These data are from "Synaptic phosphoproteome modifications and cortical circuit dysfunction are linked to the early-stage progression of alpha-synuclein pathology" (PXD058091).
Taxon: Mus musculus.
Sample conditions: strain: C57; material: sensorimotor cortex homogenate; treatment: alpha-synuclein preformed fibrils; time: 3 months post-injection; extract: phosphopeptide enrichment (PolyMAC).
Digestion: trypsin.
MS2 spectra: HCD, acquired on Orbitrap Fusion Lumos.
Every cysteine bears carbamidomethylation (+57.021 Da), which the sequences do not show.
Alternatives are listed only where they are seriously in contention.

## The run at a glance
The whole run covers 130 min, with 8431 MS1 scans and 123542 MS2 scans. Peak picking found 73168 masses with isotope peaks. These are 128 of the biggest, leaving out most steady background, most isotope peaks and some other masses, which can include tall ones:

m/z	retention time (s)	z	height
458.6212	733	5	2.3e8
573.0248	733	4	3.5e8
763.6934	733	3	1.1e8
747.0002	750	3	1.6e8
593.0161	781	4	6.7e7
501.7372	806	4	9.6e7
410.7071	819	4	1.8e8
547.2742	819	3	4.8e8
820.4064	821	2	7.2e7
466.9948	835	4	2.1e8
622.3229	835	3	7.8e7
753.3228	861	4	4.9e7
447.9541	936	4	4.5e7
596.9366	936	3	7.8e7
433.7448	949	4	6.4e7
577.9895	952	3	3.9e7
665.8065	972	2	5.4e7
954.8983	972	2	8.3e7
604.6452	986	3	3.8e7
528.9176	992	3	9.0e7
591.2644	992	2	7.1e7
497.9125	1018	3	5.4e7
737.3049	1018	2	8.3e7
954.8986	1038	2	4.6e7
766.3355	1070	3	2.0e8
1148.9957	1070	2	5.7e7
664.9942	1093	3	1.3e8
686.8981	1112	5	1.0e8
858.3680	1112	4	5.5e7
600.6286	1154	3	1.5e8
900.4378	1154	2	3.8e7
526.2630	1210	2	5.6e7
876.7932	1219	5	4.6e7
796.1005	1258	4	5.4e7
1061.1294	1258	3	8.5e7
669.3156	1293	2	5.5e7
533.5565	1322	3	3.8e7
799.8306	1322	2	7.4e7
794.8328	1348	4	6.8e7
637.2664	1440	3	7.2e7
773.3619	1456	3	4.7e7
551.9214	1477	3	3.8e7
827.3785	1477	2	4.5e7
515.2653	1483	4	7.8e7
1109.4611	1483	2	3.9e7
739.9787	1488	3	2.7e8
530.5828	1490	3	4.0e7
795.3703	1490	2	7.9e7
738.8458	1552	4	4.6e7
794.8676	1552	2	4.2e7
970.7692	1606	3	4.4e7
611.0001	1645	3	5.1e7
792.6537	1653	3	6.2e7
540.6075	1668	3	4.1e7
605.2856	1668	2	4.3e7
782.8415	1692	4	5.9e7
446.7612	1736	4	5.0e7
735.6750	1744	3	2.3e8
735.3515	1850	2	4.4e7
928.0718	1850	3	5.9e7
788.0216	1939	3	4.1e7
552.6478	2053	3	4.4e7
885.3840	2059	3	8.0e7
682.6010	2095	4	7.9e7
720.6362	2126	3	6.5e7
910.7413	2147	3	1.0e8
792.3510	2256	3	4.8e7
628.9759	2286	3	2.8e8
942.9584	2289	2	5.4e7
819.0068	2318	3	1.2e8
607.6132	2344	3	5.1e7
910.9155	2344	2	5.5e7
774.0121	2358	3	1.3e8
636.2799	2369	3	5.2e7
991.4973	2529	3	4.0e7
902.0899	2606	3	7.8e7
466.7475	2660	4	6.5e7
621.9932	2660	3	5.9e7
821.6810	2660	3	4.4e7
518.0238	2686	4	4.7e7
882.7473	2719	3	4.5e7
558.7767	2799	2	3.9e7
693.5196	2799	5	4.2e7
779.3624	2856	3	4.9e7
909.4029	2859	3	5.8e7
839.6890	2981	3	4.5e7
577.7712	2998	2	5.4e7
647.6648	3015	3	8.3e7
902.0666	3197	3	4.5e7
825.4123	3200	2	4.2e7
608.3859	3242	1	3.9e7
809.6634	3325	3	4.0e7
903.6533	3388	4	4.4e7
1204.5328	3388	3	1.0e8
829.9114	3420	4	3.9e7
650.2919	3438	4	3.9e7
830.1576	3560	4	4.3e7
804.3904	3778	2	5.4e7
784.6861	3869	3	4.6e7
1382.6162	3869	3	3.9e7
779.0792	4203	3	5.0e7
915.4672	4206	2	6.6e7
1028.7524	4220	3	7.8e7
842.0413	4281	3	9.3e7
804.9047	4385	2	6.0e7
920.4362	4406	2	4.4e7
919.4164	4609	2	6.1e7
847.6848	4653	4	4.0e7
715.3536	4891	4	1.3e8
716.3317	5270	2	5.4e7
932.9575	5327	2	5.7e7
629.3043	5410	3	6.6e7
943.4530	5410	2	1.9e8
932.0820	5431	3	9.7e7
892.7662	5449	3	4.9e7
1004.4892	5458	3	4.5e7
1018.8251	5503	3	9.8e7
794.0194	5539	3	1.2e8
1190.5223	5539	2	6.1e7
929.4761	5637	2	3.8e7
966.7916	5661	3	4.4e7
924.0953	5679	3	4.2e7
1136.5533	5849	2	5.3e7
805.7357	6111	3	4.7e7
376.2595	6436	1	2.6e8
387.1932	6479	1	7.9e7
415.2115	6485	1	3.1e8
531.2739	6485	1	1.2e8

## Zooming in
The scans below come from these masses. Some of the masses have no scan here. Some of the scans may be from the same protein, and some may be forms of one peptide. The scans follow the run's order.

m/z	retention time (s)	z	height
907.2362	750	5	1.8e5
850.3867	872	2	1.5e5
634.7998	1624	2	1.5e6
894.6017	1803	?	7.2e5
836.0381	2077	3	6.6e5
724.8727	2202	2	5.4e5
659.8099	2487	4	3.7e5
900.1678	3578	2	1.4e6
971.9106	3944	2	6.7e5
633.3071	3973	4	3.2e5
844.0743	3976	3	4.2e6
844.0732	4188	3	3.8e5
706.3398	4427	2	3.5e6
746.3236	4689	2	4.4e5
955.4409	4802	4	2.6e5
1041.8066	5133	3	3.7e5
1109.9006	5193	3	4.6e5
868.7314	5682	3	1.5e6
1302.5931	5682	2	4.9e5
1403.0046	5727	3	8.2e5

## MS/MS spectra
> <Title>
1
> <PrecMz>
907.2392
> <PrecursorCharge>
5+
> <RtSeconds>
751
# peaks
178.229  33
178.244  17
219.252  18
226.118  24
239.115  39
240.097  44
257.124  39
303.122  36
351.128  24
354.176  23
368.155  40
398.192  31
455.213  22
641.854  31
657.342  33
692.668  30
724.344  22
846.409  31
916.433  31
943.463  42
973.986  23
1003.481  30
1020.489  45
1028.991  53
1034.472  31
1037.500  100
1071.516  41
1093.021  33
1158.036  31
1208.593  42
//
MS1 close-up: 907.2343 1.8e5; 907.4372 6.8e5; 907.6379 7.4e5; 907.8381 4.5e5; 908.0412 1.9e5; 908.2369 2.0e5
Top hit: [+27.9949]-HHLLQQQQQQQHQQQQQQQPQQQQQQHQQQQQQQR, long shot, 30%
What each peak is: internal QP at 226.118; internal QQ at 257.124; b2 at 303.122; internal QQP at 354.176; b3-H2O at 398.192; b5 at 657.342; y11-NH3^2 at 724.344; y14-NH3^2 at 916.433; y7 at 943.463; b15^2 at 973.986; b16-H2O^2 at 1028.991; y16^2 at 1037.500; y8 at 1071.516; b17-H2O^2 at 1093.021; y9 at 1208.593

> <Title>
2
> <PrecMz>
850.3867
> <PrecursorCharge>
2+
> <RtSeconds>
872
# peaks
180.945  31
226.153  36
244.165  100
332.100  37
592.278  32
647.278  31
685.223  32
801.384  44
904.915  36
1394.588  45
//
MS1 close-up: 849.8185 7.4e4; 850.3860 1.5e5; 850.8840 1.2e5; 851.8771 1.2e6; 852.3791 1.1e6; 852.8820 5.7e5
Top hit: NGCQLEGPHS[+79.9663]PAKPK, toss-up, 60%
What each peak is: y2 at 244.165; b3 at 332.100; precursor-H3PO4^2 at 801.384

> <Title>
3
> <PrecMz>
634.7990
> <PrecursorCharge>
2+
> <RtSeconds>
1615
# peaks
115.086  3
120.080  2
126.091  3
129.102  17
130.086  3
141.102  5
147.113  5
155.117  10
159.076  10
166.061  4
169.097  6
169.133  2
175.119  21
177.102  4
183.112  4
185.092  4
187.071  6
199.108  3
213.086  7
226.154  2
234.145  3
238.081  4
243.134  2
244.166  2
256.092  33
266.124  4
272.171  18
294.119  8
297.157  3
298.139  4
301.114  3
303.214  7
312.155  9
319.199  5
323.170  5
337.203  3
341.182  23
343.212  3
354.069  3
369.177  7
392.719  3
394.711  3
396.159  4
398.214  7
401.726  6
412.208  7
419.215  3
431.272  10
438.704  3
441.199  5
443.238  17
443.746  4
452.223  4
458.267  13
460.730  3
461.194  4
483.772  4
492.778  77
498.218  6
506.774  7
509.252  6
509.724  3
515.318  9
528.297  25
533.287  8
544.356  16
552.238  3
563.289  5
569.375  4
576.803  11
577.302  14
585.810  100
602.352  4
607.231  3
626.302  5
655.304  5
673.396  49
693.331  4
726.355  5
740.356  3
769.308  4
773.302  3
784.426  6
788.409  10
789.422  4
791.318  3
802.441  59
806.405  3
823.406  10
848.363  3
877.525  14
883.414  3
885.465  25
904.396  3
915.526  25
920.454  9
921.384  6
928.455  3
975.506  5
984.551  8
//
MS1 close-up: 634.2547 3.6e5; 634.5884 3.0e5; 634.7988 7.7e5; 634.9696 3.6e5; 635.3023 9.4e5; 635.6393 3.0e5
Top hit: DAS[+79.9663]LEELQKR, near certain, 99%
What each peak is: a2 at 159.076; y1 at 175.119; b2 at 187.071; internal LE at 243.134; b3-H3PO4 at 256.092; y2 at 303.214; y5^2 at 337.203; b3 at 354.069; b4-H3PO4 at 369.177; y6-H2O^2 at 392.719; y6^2 at 401.726; y3 at 431.272; y7^2 at 458.267; y8-H3PO4^2 at 492.778; b5-H3PO4 at 498.218; y9-H3PO4^2 at 528.297; y4 at 544.356; precursor-H3PO4^2 at 585.810; y5 at 673.396; y6-H2O at 784.426; y6 at 802.441; y7 at 915.526; y8-H3PO4 at 984.551

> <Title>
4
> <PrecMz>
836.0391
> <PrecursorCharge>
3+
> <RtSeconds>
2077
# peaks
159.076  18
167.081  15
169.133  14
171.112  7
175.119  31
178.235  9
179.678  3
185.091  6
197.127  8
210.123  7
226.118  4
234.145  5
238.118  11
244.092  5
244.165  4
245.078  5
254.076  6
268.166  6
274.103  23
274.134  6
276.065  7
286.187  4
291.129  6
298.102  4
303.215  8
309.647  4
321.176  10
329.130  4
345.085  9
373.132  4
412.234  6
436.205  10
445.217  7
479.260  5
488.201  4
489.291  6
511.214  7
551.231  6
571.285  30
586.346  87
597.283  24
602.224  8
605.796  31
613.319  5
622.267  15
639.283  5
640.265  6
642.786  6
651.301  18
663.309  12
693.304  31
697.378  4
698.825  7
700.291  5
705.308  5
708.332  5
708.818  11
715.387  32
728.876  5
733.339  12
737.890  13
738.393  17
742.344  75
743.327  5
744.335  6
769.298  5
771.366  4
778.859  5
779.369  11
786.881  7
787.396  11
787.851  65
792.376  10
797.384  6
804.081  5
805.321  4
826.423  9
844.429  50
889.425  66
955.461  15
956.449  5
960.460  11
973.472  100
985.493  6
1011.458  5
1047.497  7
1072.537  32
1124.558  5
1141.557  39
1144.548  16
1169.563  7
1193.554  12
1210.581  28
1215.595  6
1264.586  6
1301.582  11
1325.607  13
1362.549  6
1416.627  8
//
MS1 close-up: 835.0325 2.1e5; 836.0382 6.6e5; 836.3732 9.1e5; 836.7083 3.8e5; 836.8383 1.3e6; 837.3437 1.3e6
Top hit: GLEDAPS[+79.9663]PSKGGDAPSAPVAADDSSK, very likely, 85%; or GLEDAPSPS[+79.9663]KGGDAPSAPVAADDSSK, long shot, 15%
The doubt is over which residue is modified.
What each peak is, taking the likeliest candidate: b2 at 171.112; y2 at 234.145; y3 at 321.176; y4 at 436.205; y9^2 at 445.217; y5 at 551.231; b13-H3PO4^2 at 597.283; y6 at 622.267; y7 at 693.304; y17^2 at 786.881; y8 at 792.376; y9 at 889.425; y10 at 960.460; y11 at 1047.497; y12 at 1144.548; b13-H3PO4 at 1193.554; y13 at 1215.595; b14-H3PO4 at 1264.586; b14 at 1362.549

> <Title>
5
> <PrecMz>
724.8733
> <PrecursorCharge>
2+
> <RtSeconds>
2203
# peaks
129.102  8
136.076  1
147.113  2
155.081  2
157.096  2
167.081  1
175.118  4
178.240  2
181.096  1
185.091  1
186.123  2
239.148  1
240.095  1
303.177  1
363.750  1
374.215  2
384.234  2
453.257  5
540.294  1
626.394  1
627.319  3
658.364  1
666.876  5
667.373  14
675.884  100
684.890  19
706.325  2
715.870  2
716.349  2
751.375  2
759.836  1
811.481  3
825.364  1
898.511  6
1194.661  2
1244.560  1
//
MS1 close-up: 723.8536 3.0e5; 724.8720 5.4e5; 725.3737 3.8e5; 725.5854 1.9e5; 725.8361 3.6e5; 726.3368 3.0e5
Top hit: RVQS[+79.9663]SPNLLAAGR, near certain, 98%
What each peak is: internal SP-CO at 157.096; internal SP-H2O at 167.081; y1 at 175.118; internal SP at 185.091; b2-NH3 at 239.148; y3 at 303.177; y4 at 374.215; b3 at 384.234; b4-H3PO4 at 453.257; b5-H3PO4 at 540.294; precursor-H3PO4^2 at 675.884; precursor-H2O^2 at 715.870; precursor-NH3^2 at 716.349; b7-H3PO4 at 751.375; y8 at 811.481; y9 at 898.511; y12-H3PO4 at 1194.661

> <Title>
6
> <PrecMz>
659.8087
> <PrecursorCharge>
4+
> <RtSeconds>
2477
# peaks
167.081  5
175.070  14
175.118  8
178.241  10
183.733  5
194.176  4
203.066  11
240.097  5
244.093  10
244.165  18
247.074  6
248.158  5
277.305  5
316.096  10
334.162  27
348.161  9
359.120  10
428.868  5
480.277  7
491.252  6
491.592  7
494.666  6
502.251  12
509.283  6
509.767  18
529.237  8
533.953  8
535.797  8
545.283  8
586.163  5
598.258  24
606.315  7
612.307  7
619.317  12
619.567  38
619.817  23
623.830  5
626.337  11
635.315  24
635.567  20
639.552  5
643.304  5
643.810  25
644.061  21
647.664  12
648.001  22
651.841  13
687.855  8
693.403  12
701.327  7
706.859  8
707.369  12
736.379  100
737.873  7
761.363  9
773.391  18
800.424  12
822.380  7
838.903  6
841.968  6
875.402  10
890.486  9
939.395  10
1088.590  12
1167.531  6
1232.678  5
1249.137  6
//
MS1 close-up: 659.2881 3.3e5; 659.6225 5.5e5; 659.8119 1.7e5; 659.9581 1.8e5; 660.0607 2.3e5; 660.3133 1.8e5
Top hit: REQDS[+79.9663]PPM[+15.9949]KPGALDAIREETGSR, very likely, 90%
What each peak is: y1 at 175.118; b6-H3PO4^2 at 348.161; y14^3 at 491.252; y9^2 at 509.767; b4 at 529.237; y15^3 at 533.953; b5-H3PO4 at 598.258; y11^2 at 623.830; precursor-H3PO4^4 at 635.315; precursor-H3PO4^4 13C at 635.567; precursor-CH4SO^4 at 643.810; precursor-CH4SO^4 13C at 644.061; y18^3 at 647.664; y18^3 13C at 648.001; y13^2 at 687.855; y14^2 at 736.379; y15^2 at 800.424; b8-H3PO4 at 939.395; y21-NH3^2 at 1167.531

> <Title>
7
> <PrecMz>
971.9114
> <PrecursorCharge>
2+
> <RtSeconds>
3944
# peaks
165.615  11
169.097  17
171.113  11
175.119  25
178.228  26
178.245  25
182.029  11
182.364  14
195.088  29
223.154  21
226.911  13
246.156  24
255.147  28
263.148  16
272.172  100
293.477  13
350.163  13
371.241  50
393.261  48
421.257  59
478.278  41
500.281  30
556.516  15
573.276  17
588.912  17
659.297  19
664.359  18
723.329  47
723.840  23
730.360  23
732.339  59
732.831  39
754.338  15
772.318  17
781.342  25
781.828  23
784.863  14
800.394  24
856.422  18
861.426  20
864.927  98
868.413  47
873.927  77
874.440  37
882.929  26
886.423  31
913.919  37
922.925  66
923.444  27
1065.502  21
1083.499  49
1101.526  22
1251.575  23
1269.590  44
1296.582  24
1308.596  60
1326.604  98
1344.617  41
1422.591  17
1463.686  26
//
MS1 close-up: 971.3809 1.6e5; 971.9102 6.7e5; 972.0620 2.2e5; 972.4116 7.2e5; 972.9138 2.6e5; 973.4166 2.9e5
Top hit: GLLHGWS[+79.9663]QSS[+79.9663]TEEVPR, toss-up, 40%; or GLLHGWS[+79.9663]QS[+79.9663]STEEVPR, long shot, 30%; or GLLHGWS[+79.9663]QSST[+79.9663]EEVPR, long shot, 20%
The doubt is over which residue is modified.
What each peak is, taking the likeliest candidate: b2 at 171.113; y1 at 175.119; y2-NH3 at 255.147; y2 at 272.172; y3 at 371.241; a4 at 393.261; b4 at 421.257; b5 at 478.278; y4 at 500.281; b6 at 664.359; b8-H3PO4 at 861.426; y8-H3PO4 at 886.423; precursor-H3PO4^2 at 922.925

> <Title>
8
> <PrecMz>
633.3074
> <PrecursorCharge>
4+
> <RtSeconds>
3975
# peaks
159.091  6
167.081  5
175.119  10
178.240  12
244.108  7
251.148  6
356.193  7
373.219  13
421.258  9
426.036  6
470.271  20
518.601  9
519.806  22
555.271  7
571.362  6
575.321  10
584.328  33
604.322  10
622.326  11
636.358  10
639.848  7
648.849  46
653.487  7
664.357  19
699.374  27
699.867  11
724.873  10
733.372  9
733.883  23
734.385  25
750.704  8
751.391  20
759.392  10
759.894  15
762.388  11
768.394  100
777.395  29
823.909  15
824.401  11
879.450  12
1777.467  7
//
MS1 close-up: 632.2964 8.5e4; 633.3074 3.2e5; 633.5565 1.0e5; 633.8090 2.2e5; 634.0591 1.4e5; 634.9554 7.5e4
Top hit: GLLHGWSQSS[+79.9663]TEEVPRDVVPTR, very likely, 90%
What each peak is: imm. W at 159.091; y1 at 175.119; internal GW at 244.108; y3-NH3 at 356.193; y3 at 373.219; b4 at 421.258; y8^2 at 470.271; y9^2 at 519.806; y5 at 571.362; y10-H2O^2 at 575.321; y10^2 at 584.328; a6 at 636.358; y11-H2O^2 at 639.848; y11^2 at 648.849; b6 at 664.357; y12^2 at 699.374; b7-H2O at 733.372; y13-H3PO4^2 at 733.883; y13-H3PO4^2 13C at 734.385; b7 at 751.391; y14-H3PO4^2 at 777.395; b8 at 879.450

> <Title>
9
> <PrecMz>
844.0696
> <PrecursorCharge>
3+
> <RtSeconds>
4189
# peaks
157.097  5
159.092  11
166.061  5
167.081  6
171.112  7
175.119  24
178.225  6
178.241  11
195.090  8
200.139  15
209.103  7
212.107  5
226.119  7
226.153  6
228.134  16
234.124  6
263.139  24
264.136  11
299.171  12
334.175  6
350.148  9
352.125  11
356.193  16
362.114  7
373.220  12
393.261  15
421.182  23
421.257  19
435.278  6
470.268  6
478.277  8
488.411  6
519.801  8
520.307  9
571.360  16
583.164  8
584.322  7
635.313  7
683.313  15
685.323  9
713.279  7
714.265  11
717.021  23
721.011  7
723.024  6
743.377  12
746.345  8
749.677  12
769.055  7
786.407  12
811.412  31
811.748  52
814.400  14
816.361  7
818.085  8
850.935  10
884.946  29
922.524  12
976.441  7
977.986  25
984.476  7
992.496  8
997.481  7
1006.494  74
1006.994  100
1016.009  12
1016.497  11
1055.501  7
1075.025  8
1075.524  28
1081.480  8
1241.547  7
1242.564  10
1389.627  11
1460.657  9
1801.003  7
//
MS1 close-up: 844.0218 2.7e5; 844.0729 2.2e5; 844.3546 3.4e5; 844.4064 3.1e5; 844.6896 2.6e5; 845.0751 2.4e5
The same neutral mass as scan 8, in a different charge state, but 4 min later. A modification may sit on another residue here, which would move the fragments between the two sites. Shared peaks include scan 8's b4, y1, y3, y5, y8^2, y9^2 and y10^2.
Top hit: GLLHGWS[+79.9663]QSSTEEVPRDVVPTR, likely, 80%
What each peak is: imm. W at 159.092; b2 at 171.112; y1 at 175.119; y4-NH3^2 at 228.134; y3-NH3 at 356.193; y3 at 373.220; a4 at 393.261; b4 at 421.257; y8^2 at 470.268; b5 at 478.277; y9^2 at 519.801; y9^2 13C at 520.307; y5 at 571.360; y10^2 at 584.322; y19^3 at 749.677; y14^2 at 786.407; precursor-H3PO4^3 at 811.412; precursor-H3PO4^3 13C at 811.748; y16-H3PO4^2 at 884.946; y8-NH3 at 922.524; y17-H3PO4^2 at 977.986; y18-H3PO4^2 at 1006.494; y18-H3PO4^2 13C at 1006.994; y18^2 at 1055.501; y19-H3PO4^2 at 1075.025

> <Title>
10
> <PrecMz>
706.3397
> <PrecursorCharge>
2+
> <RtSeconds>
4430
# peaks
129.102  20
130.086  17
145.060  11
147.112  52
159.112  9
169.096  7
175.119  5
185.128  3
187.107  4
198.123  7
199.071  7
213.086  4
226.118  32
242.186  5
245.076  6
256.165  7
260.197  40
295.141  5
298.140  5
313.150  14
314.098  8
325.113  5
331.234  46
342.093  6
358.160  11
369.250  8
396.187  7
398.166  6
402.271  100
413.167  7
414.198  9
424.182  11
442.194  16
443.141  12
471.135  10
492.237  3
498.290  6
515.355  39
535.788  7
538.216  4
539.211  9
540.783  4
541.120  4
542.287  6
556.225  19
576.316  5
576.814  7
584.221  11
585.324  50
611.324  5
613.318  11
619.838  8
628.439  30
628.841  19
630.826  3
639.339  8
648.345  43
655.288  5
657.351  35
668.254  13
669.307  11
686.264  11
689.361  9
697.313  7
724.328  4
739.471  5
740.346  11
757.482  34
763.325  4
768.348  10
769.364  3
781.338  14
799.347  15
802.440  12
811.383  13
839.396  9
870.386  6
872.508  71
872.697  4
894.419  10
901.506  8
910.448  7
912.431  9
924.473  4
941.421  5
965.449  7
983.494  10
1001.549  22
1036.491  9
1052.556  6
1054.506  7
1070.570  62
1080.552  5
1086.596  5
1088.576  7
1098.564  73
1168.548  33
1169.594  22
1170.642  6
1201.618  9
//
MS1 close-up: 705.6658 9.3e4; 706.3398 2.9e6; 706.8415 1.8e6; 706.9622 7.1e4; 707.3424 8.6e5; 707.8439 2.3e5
Top hit: GSVS[+79.9663]EDELIAAIK, near certain, 99%
What each peak is: y1-H2O at 129.102; y1-NH3 at 130.086; b2 at 145.060; y1 at 147.112; internal SV-CO at 159.112; internal SV-H2O at 169.096; internal IA at 185.128; internal SV at 187.107; b3-H2O at 226.118; y2-H2O at 242.186; internal ED at 245.076; internal IAA at 256.165; y2 at 260.197; b4-H3PO4 at 313.150; y3 at 331.234; internal DEL at 358.160; internal LIAA at 369.250; y4 at 402.271; b5-H3PO4 at 442.194; y5 at 515.355; y10-H3PO4^2 at 535.788; internal S[+79.9663]EDE at 541.120; y11-H3PO4^2 at 585.324; y6 at 628.439; y12-H3PO4^2 at 628.841; precursor-H3PO4^2 at 657.351; b7-H3PO4 at 686.264; y7-H2O at 739.471; y7 at 757.482; b8-H3PO4 at 799.347; y8 at 872.508; b9-H3PO4 at 912.431; y9 at 1001.549; b11-H3PO4 at 1054.506; y10-H3PO4 at 1070.570; y10 at 1168.548

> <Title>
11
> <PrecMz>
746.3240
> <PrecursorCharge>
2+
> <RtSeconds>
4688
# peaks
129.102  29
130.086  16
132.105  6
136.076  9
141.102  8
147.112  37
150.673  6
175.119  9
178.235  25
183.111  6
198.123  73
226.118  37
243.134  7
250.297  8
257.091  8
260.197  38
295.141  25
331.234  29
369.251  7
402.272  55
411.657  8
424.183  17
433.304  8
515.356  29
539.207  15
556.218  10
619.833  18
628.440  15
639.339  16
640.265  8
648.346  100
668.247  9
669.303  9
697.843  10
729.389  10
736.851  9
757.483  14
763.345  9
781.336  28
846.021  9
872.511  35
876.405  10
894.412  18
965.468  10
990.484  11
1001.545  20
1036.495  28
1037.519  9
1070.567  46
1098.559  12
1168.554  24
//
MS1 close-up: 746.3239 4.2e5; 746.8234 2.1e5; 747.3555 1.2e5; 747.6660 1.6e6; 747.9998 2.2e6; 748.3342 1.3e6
Compared with scan 10, this peptide measures about 79.97 Da heavier. Recurring here: scan 10's y3, y4, y5, y6, y7, y8, y9 and y10.
Top hit: GS[+79.9663]VS[+79.9663]EDELIAAIK, near certain, 99%
What each peak is: y1-H2O at 129.102; y1-NH3 at 130.086; y1 at 147.112; b3-H3PO4 at 226.118; y2 at 260.197; y3 at 331.234; internal LIAA at 369.251; y4 at 402.272; y5 at 515.356; y6 at 628.440; y7 at 757.483; y8 at 872.511; y9 at 1001.545; y10-H3PO4 at 1070.567; y10 at 1168.554

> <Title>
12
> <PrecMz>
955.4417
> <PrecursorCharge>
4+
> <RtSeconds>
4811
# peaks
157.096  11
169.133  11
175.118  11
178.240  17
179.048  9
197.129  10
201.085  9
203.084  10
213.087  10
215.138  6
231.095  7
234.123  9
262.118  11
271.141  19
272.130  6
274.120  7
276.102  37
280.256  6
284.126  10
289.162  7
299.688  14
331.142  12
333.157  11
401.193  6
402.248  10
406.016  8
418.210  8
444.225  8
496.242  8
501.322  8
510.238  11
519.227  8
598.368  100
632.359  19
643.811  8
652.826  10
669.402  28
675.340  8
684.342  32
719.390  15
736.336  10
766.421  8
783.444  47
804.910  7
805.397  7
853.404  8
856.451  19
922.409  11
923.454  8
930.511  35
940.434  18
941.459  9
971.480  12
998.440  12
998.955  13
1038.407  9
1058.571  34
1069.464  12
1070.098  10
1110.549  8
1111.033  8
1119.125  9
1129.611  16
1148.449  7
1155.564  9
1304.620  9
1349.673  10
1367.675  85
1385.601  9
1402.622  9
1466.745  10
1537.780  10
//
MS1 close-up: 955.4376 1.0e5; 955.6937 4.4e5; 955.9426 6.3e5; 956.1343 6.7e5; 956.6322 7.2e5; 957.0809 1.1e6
Top hit: ELCSGPARS[+79.9663]PPVAMETASTGMAAVPDALDHSPSSTLK, toss-up, 50%; or ELCS[+79.9663]GPARSPPVAMETASTGMAAVPDALDHSPSSTLK, toss-up, 40%
The doubt is over which residue is modified.
What each peak is, taking the likeliest candidate: a2 at 215.138; internal MAA at 274.120; internal GMAA at 331.142; y6 at 632.359; b13-H3PO4^2 at 652.826; y13-H2O^2 at 675.340; y13^2 at 684.342; y7 at 719.390; y16^2 at 804.910; b8-H2O at 853.404; y8 at 856.451; b9-H3PO4 at 940.434; y9 at 971.480; b9 at 1038.407; y13-H2O at 1349.673; y13 at 1367.675; b13-NH3 at 1385.601; b13 at 1402.622; y14 at 1466.745; y15 at 1537.780

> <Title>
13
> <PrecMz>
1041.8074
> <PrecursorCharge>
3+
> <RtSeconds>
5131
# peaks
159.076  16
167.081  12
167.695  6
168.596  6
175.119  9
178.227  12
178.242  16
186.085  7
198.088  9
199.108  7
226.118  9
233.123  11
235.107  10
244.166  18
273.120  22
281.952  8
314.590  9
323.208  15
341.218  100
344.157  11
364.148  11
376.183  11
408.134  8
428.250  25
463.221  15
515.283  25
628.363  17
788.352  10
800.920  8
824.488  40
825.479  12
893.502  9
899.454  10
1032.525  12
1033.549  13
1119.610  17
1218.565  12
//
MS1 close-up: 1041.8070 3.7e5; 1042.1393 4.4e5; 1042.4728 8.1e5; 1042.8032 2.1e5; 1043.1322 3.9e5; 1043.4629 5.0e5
Top hit: ASGQSFEVILKS[+79.9663]PSDLS[+79.9663]PES[+79.9663]PVLSSPPK, toss-up, 50%; or ASGQS[+79.9663]FEVILKSPSDLS[+79.9663]PES[+79.9663]PVLSSPPK, long shot, 10%; or ASGQSFEVILKSPS[+79.9663]DLS[+79.9663]PES[+79.9663]PVLSSPPK, long shot, 10%; or ASGQSFEVILKS[+79.9663]PS[+79.9663]DLSPES[+79.9663]PVLSSPPK, long shot, 5%
The doubt is over which residue is modified.
What each peak is, taking the likeliest candidate: b2 at 159.076; internal GQ at 186.085; b3-H2O at 198.088; internal SF at 235.107; y2 at 244.166; internal SGQ at 273.120; y3-H2O at 323.208; y3 at 341.218; b4 at 344.157; internal SFE at 364.148; internal FEV at 376.183; y4 at 428.250; internal SFEV at 463.221; y5 at 515.283; y6 at 628.363; b8-H2O at 788.352; y8 at 824.488; y9-H3PO4 at 893.502; y11-H3PO4 at 1119.610

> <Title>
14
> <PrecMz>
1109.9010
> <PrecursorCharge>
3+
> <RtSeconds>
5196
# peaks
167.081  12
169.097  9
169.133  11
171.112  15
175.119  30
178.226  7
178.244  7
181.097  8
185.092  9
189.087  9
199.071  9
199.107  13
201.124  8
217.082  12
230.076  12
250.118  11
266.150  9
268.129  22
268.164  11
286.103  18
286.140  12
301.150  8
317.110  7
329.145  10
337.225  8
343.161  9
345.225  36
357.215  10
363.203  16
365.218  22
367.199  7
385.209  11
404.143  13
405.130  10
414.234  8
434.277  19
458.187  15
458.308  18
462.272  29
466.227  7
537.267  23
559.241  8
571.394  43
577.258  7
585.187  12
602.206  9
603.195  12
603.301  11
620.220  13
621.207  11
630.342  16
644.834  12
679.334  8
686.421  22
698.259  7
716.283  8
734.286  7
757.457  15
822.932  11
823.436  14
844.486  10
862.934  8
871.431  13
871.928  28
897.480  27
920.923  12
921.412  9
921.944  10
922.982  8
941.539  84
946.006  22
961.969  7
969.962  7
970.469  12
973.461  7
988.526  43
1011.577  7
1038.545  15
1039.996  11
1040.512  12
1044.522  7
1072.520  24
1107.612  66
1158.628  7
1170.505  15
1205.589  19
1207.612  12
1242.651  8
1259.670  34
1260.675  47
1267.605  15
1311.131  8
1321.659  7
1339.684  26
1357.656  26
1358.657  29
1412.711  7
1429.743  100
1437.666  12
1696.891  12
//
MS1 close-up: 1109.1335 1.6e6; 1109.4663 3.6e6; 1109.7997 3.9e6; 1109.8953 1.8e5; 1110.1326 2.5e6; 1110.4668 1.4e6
Top hit: KLS[+79.9663]TTGSSDGGVPVAPPPAVPSSGLPASVMTNIR, long shot, 25%; or KLSTTGS[+79.9663]SDGGVPVAPPPAVPSSGLPASVMTNIR, long shot, 20%; or KLSTTGSS[+79.9663]DGGVPVAPPPAVPSSGLPASVMTNIR, long shot, 15%; or KLST[+79.9663]TGSSDGGVPVAPPPAVPSSGLPASVMTNIR, long shot, 15%
The doubt is over which residue is modified.
What each peak is, taking the likeliest candidate: y1 at 175.119; internal DGG at 230.076; internal APP at 266.150; internal PVA at 268.164; internal SDGG at 317.110; internal DGGV at 329.145; internal APPP at 363.203; internal PVAP at 365.218; y6^2 at 367.199; internal PVAPP at 462.272; y18^2 at 897.480; y19^2 at 946.006; b11-H3PO4 at 973.461; y9 at 988.526; b12-H3PO4 at 1072.520; y11 at 1158.628; b12 at 1170.505; b15-H3PO4 at 1339.684; y14-NH3 at 1412.711; y14 at 1429.743; b15 at 1437.666; y17 at 1696.891

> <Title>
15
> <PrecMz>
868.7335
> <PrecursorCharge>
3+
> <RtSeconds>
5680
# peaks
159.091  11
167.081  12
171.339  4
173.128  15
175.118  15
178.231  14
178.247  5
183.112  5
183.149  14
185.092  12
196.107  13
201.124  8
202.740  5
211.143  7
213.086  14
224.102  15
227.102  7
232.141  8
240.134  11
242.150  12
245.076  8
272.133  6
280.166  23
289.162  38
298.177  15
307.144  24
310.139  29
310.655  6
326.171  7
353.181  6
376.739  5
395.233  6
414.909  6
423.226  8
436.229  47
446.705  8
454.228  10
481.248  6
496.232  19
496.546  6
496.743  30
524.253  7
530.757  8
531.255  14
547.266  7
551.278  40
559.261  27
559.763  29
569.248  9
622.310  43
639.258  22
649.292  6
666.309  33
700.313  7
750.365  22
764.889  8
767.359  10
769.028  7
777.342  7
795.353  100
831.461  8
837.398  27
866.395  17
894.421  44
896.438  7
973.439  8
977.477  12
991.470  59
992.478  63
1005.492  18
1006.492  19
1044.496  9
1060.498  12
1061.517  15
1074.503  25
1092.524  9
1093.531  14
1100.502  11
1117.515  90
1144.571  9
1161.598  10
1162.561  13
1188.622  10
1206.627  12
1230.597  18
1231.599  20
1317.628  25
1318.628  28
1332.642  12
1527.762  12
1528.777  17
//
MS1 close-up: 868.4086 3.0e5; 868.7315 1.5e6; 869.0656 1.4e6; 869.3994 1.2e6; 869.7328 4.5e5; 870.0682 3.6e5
Top hit: [+42.0106]-AAPPDLQDEPLSLGS[+79.9663]PGSQWFGGR, near certain, 99%
What each peak is: imm. W at 159.091; b2-H2O at 167.081; y1 at 175.118; b2 at 185.092; y2 at 232.141; y3-NH3 at 272.133; internal PLS-H2O at 280.166; y3 at 289.162; internal PLS at 298.177; internal PPD at 310.139; internal PDL at 326.171; internal PPDL at 423.226; y4 at 436.229; internal PDLQ at 454.228; y10-H3PO4^2 at 530.757; internal PPDLQ at 551.278; y11-H3PO4^2 at 559.261; y11-H3PO4^2 13C at 559.763; y5 at 622.310; internal PPDLQD at 666.309; y6 at 750.365; y7 at 837.398; y8 at 894.421; y9 at 991.470; y9 13C at 992.478; y10-H3PO4 at 1060.498; y11-H3PO4 at 1117.515; y12-H3PO4 at 1230.597; y12-H3PO4 13C at 1231.599; y13-H3PO4 at 1317.628; y13-H3PO4 13C at 1318.628; y15-H3PO4 at 1527.762; y15-H3PO4 13C at 1528.777

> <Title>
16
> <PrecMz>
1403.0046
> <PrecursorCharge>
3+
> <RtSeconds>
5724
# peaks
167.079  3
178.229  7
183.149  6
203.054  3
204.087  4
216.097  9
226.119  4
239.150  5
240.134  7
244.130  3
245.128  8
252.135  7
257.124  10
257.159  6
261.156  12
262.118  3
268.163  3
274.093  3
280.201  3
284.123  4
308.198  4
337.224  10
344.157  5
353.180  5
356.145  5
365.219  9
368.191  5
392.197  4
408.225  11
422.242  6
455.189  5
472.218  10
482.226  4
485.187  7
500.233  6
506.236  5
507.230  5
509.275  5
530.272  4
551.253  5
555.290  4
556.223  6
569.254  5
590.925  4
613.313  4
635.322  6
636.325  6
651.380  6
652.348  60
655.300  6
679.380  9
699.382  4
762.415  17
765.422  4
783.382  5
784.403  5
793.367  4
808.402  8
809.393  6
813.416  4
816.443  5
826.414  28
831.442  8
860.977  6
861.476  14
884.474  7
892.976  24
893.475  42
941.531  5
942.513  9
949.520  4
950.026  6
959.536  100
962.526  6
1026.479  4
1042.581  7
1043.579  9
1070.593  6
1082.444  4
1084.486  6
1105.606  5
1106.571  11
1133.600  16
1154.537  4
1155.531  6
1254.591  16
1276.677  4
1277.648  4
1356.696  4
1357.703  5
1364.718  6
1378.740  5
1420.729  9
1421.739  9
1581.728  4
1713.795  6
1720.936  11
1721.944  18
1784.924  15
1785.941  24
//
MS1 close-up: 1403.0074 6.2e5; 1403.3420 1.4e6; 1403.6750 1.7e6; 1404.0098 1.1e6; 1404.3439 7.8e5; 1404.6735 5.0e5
Top hit: SQQQKPEEEAVSSSQS[+79.9663]PTATEIPGPLGSGLM[+15.9949]PPLPFFNK, toss-up, 60%; or SQQQKPEEEAVSSS[+79.9663]QSPTATEIPGPLGSGLM[+15.9949]PPLPFFNK, long shot, 5%; or SQQQKPEEEAVS[+79.9663]SSQSPTATEIPGPLGSGLM[+15.9949]PPLPFFNK, long shot, 5%; or SQQQKPEEEAVSS[+79.9663]SQSPTATEIPGPLGSGLM[+15.9949]PPLPFFNK, long shot, 5%
The doubt is over which residue is modified.
What each peak is, taking the likeliest candidate: b2 at 216.097; y2-NH3 at 244.130; internal PF at 245.128; internal PGP at 252.135; internal QQ at 257.124; internal QK at 257.159; y2 at 261.156; internal FN at 262.118; internal PPL at 308.198; b3 at 344.157; internal PEE at 356.145; internal IPGP at 365.219; internal PFF at 392.197; y3 at 408.225; internal PGPLG at 422.242; b4-NH3 at 455.189; b4 at 472.218; internal PEEE at 485.187; internal PTATE at 500.233; internal PGPLGS at 509.275; y4 at 555.290; internal PEEEA at 556.223; b10-H2O^2 at 569.254; y5-NH3 at 635.322; y5 at 652.348; internal PPLPFF at 699.382; y6 at 765.422; b7-H2O at 808.402; b7-NH3 at 809.393; b7 at 826.414; y17-CH4SO^2 at 860.977; y17-NH3^2 at 884.474; y17^2 at 892.976; y17^2 13C at 893.475; y8-NH3 at 942.513; y18^2 at 949.520; y18^2 13C at 950.026; y8 at 959.536; b20-NH3^2 at 1082.444; b9 at 1084.486; y9 at 1106.571; b10 at 1155.531; b11 at 1254.591; y11 at 1276.677; y13 at 1420.729; y13 13C at 1421.739; y17-CH4SO at 1720.936; y17-CH4SO 13C at 1721.944; y17 at 1784.924; y17 13C at 1785.941

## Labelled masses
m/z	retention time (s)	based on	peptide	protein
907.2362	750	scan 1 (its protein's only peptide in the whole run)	[+27.9949]-HHLLQQQQQQQHQQQQQQQPQQQQQQHQQQQQQQR (only a guess)	Tbc1d5, if the peptide is right (rests on one peptide)
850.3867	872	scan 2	NGCQLEGPHS[+79.9663]PAKPK (uncertain)	Tspyl4, if the peptide is right
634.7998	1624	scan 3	DAS[+79.9663]LEELQKR	Stmn3
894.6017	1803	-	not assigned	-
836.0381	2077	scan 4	GLEDAPS[+79.9663]PSKGGDAPSAPVAADDSSK (site uncertain)	Tspyl4
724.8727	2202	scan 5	RVQS[+79.9663]SPNLLAAGR	Sorbs2
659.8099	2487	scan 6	REQDS[+79.9663]PPM[+15.9949]KPGALDAIREETGSR	Rtn1
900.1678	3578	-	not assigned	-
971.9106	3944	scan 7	GLLHGWS[+79.9663]QSS[+79.9663]TEEVPR (site uncertain)	Sorbs2
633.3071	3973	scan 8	GLLHGWSQSS[+79.9663]TEEVPRDVVPTR	Sorbs2
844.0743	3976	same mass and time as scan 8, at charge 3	GLLHGWSQSS[+79.9663]TEEVPRDVVPTR	Sorbs2
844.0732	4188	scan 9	GLLHGWS[+79.9663]QSSTEEVPRDVVPTR (uncertain)	Sorbs2, if the peptide is right
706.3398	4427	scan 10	GSVS[+79.9663]EDELIAAIK	Rtn1
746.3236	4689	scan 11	GS[+79.9663]VS[+79.9663]EDELIAAIK	Rtn1
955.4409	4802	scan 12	ELCSGPARS[+79.9663]PPVAMETASTGMAAVPDALDHSPSSTLK (site uncertain)	Rtn1
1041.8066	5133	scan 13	ASGQSFEVILKS[+79.9663]PSDLS[+79.9663]PES[+79.9663]PVLSSPPK (uncertain)	Stmn3, if the peptide is right
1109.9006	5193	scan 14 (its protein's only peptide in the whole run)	KLS[+79.9663]TTGSSDGGVPVAPPPAVPSSGLPASVMTNIR (only a guess)	Tsc22d1, if the peptide is right (rests on one peptide)
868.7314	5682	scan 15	[+42.0106]-AAPPDLQDEPLSLGS[+79.9663]PGSQWFGGR	Rtn1
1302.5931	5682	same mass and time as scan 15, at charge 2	[+42.0106]-AAPPDLQDEPLSLGS[+79.9663]PGSQWFGGR	Rtn1
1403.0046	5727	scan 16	SQQQKPEEEAVSSSQS[+79.9663]PTATEIPGPLGSGLM[+15.9949]PPLPFFNK (site uncertain)	Rtn1

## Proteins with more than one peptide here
- Scans 5, 7 and 8: 3 peptides of Sorbin and SH3 domain-containing protein 2 (Sorbs2, Q3UTJ2). These scans cover residues 24-36 and 568-589 of its 1180 residues. Scan 9 may belong here too.
- Scans 6, 10, 11, 12, 15 and 16: 5 peptides of Reticulon-1 (Rtn1, Q8K0T0). These scans cover residues 2-25, 62-98, 349-361, 483-505 and 552-590 of its 780 residues.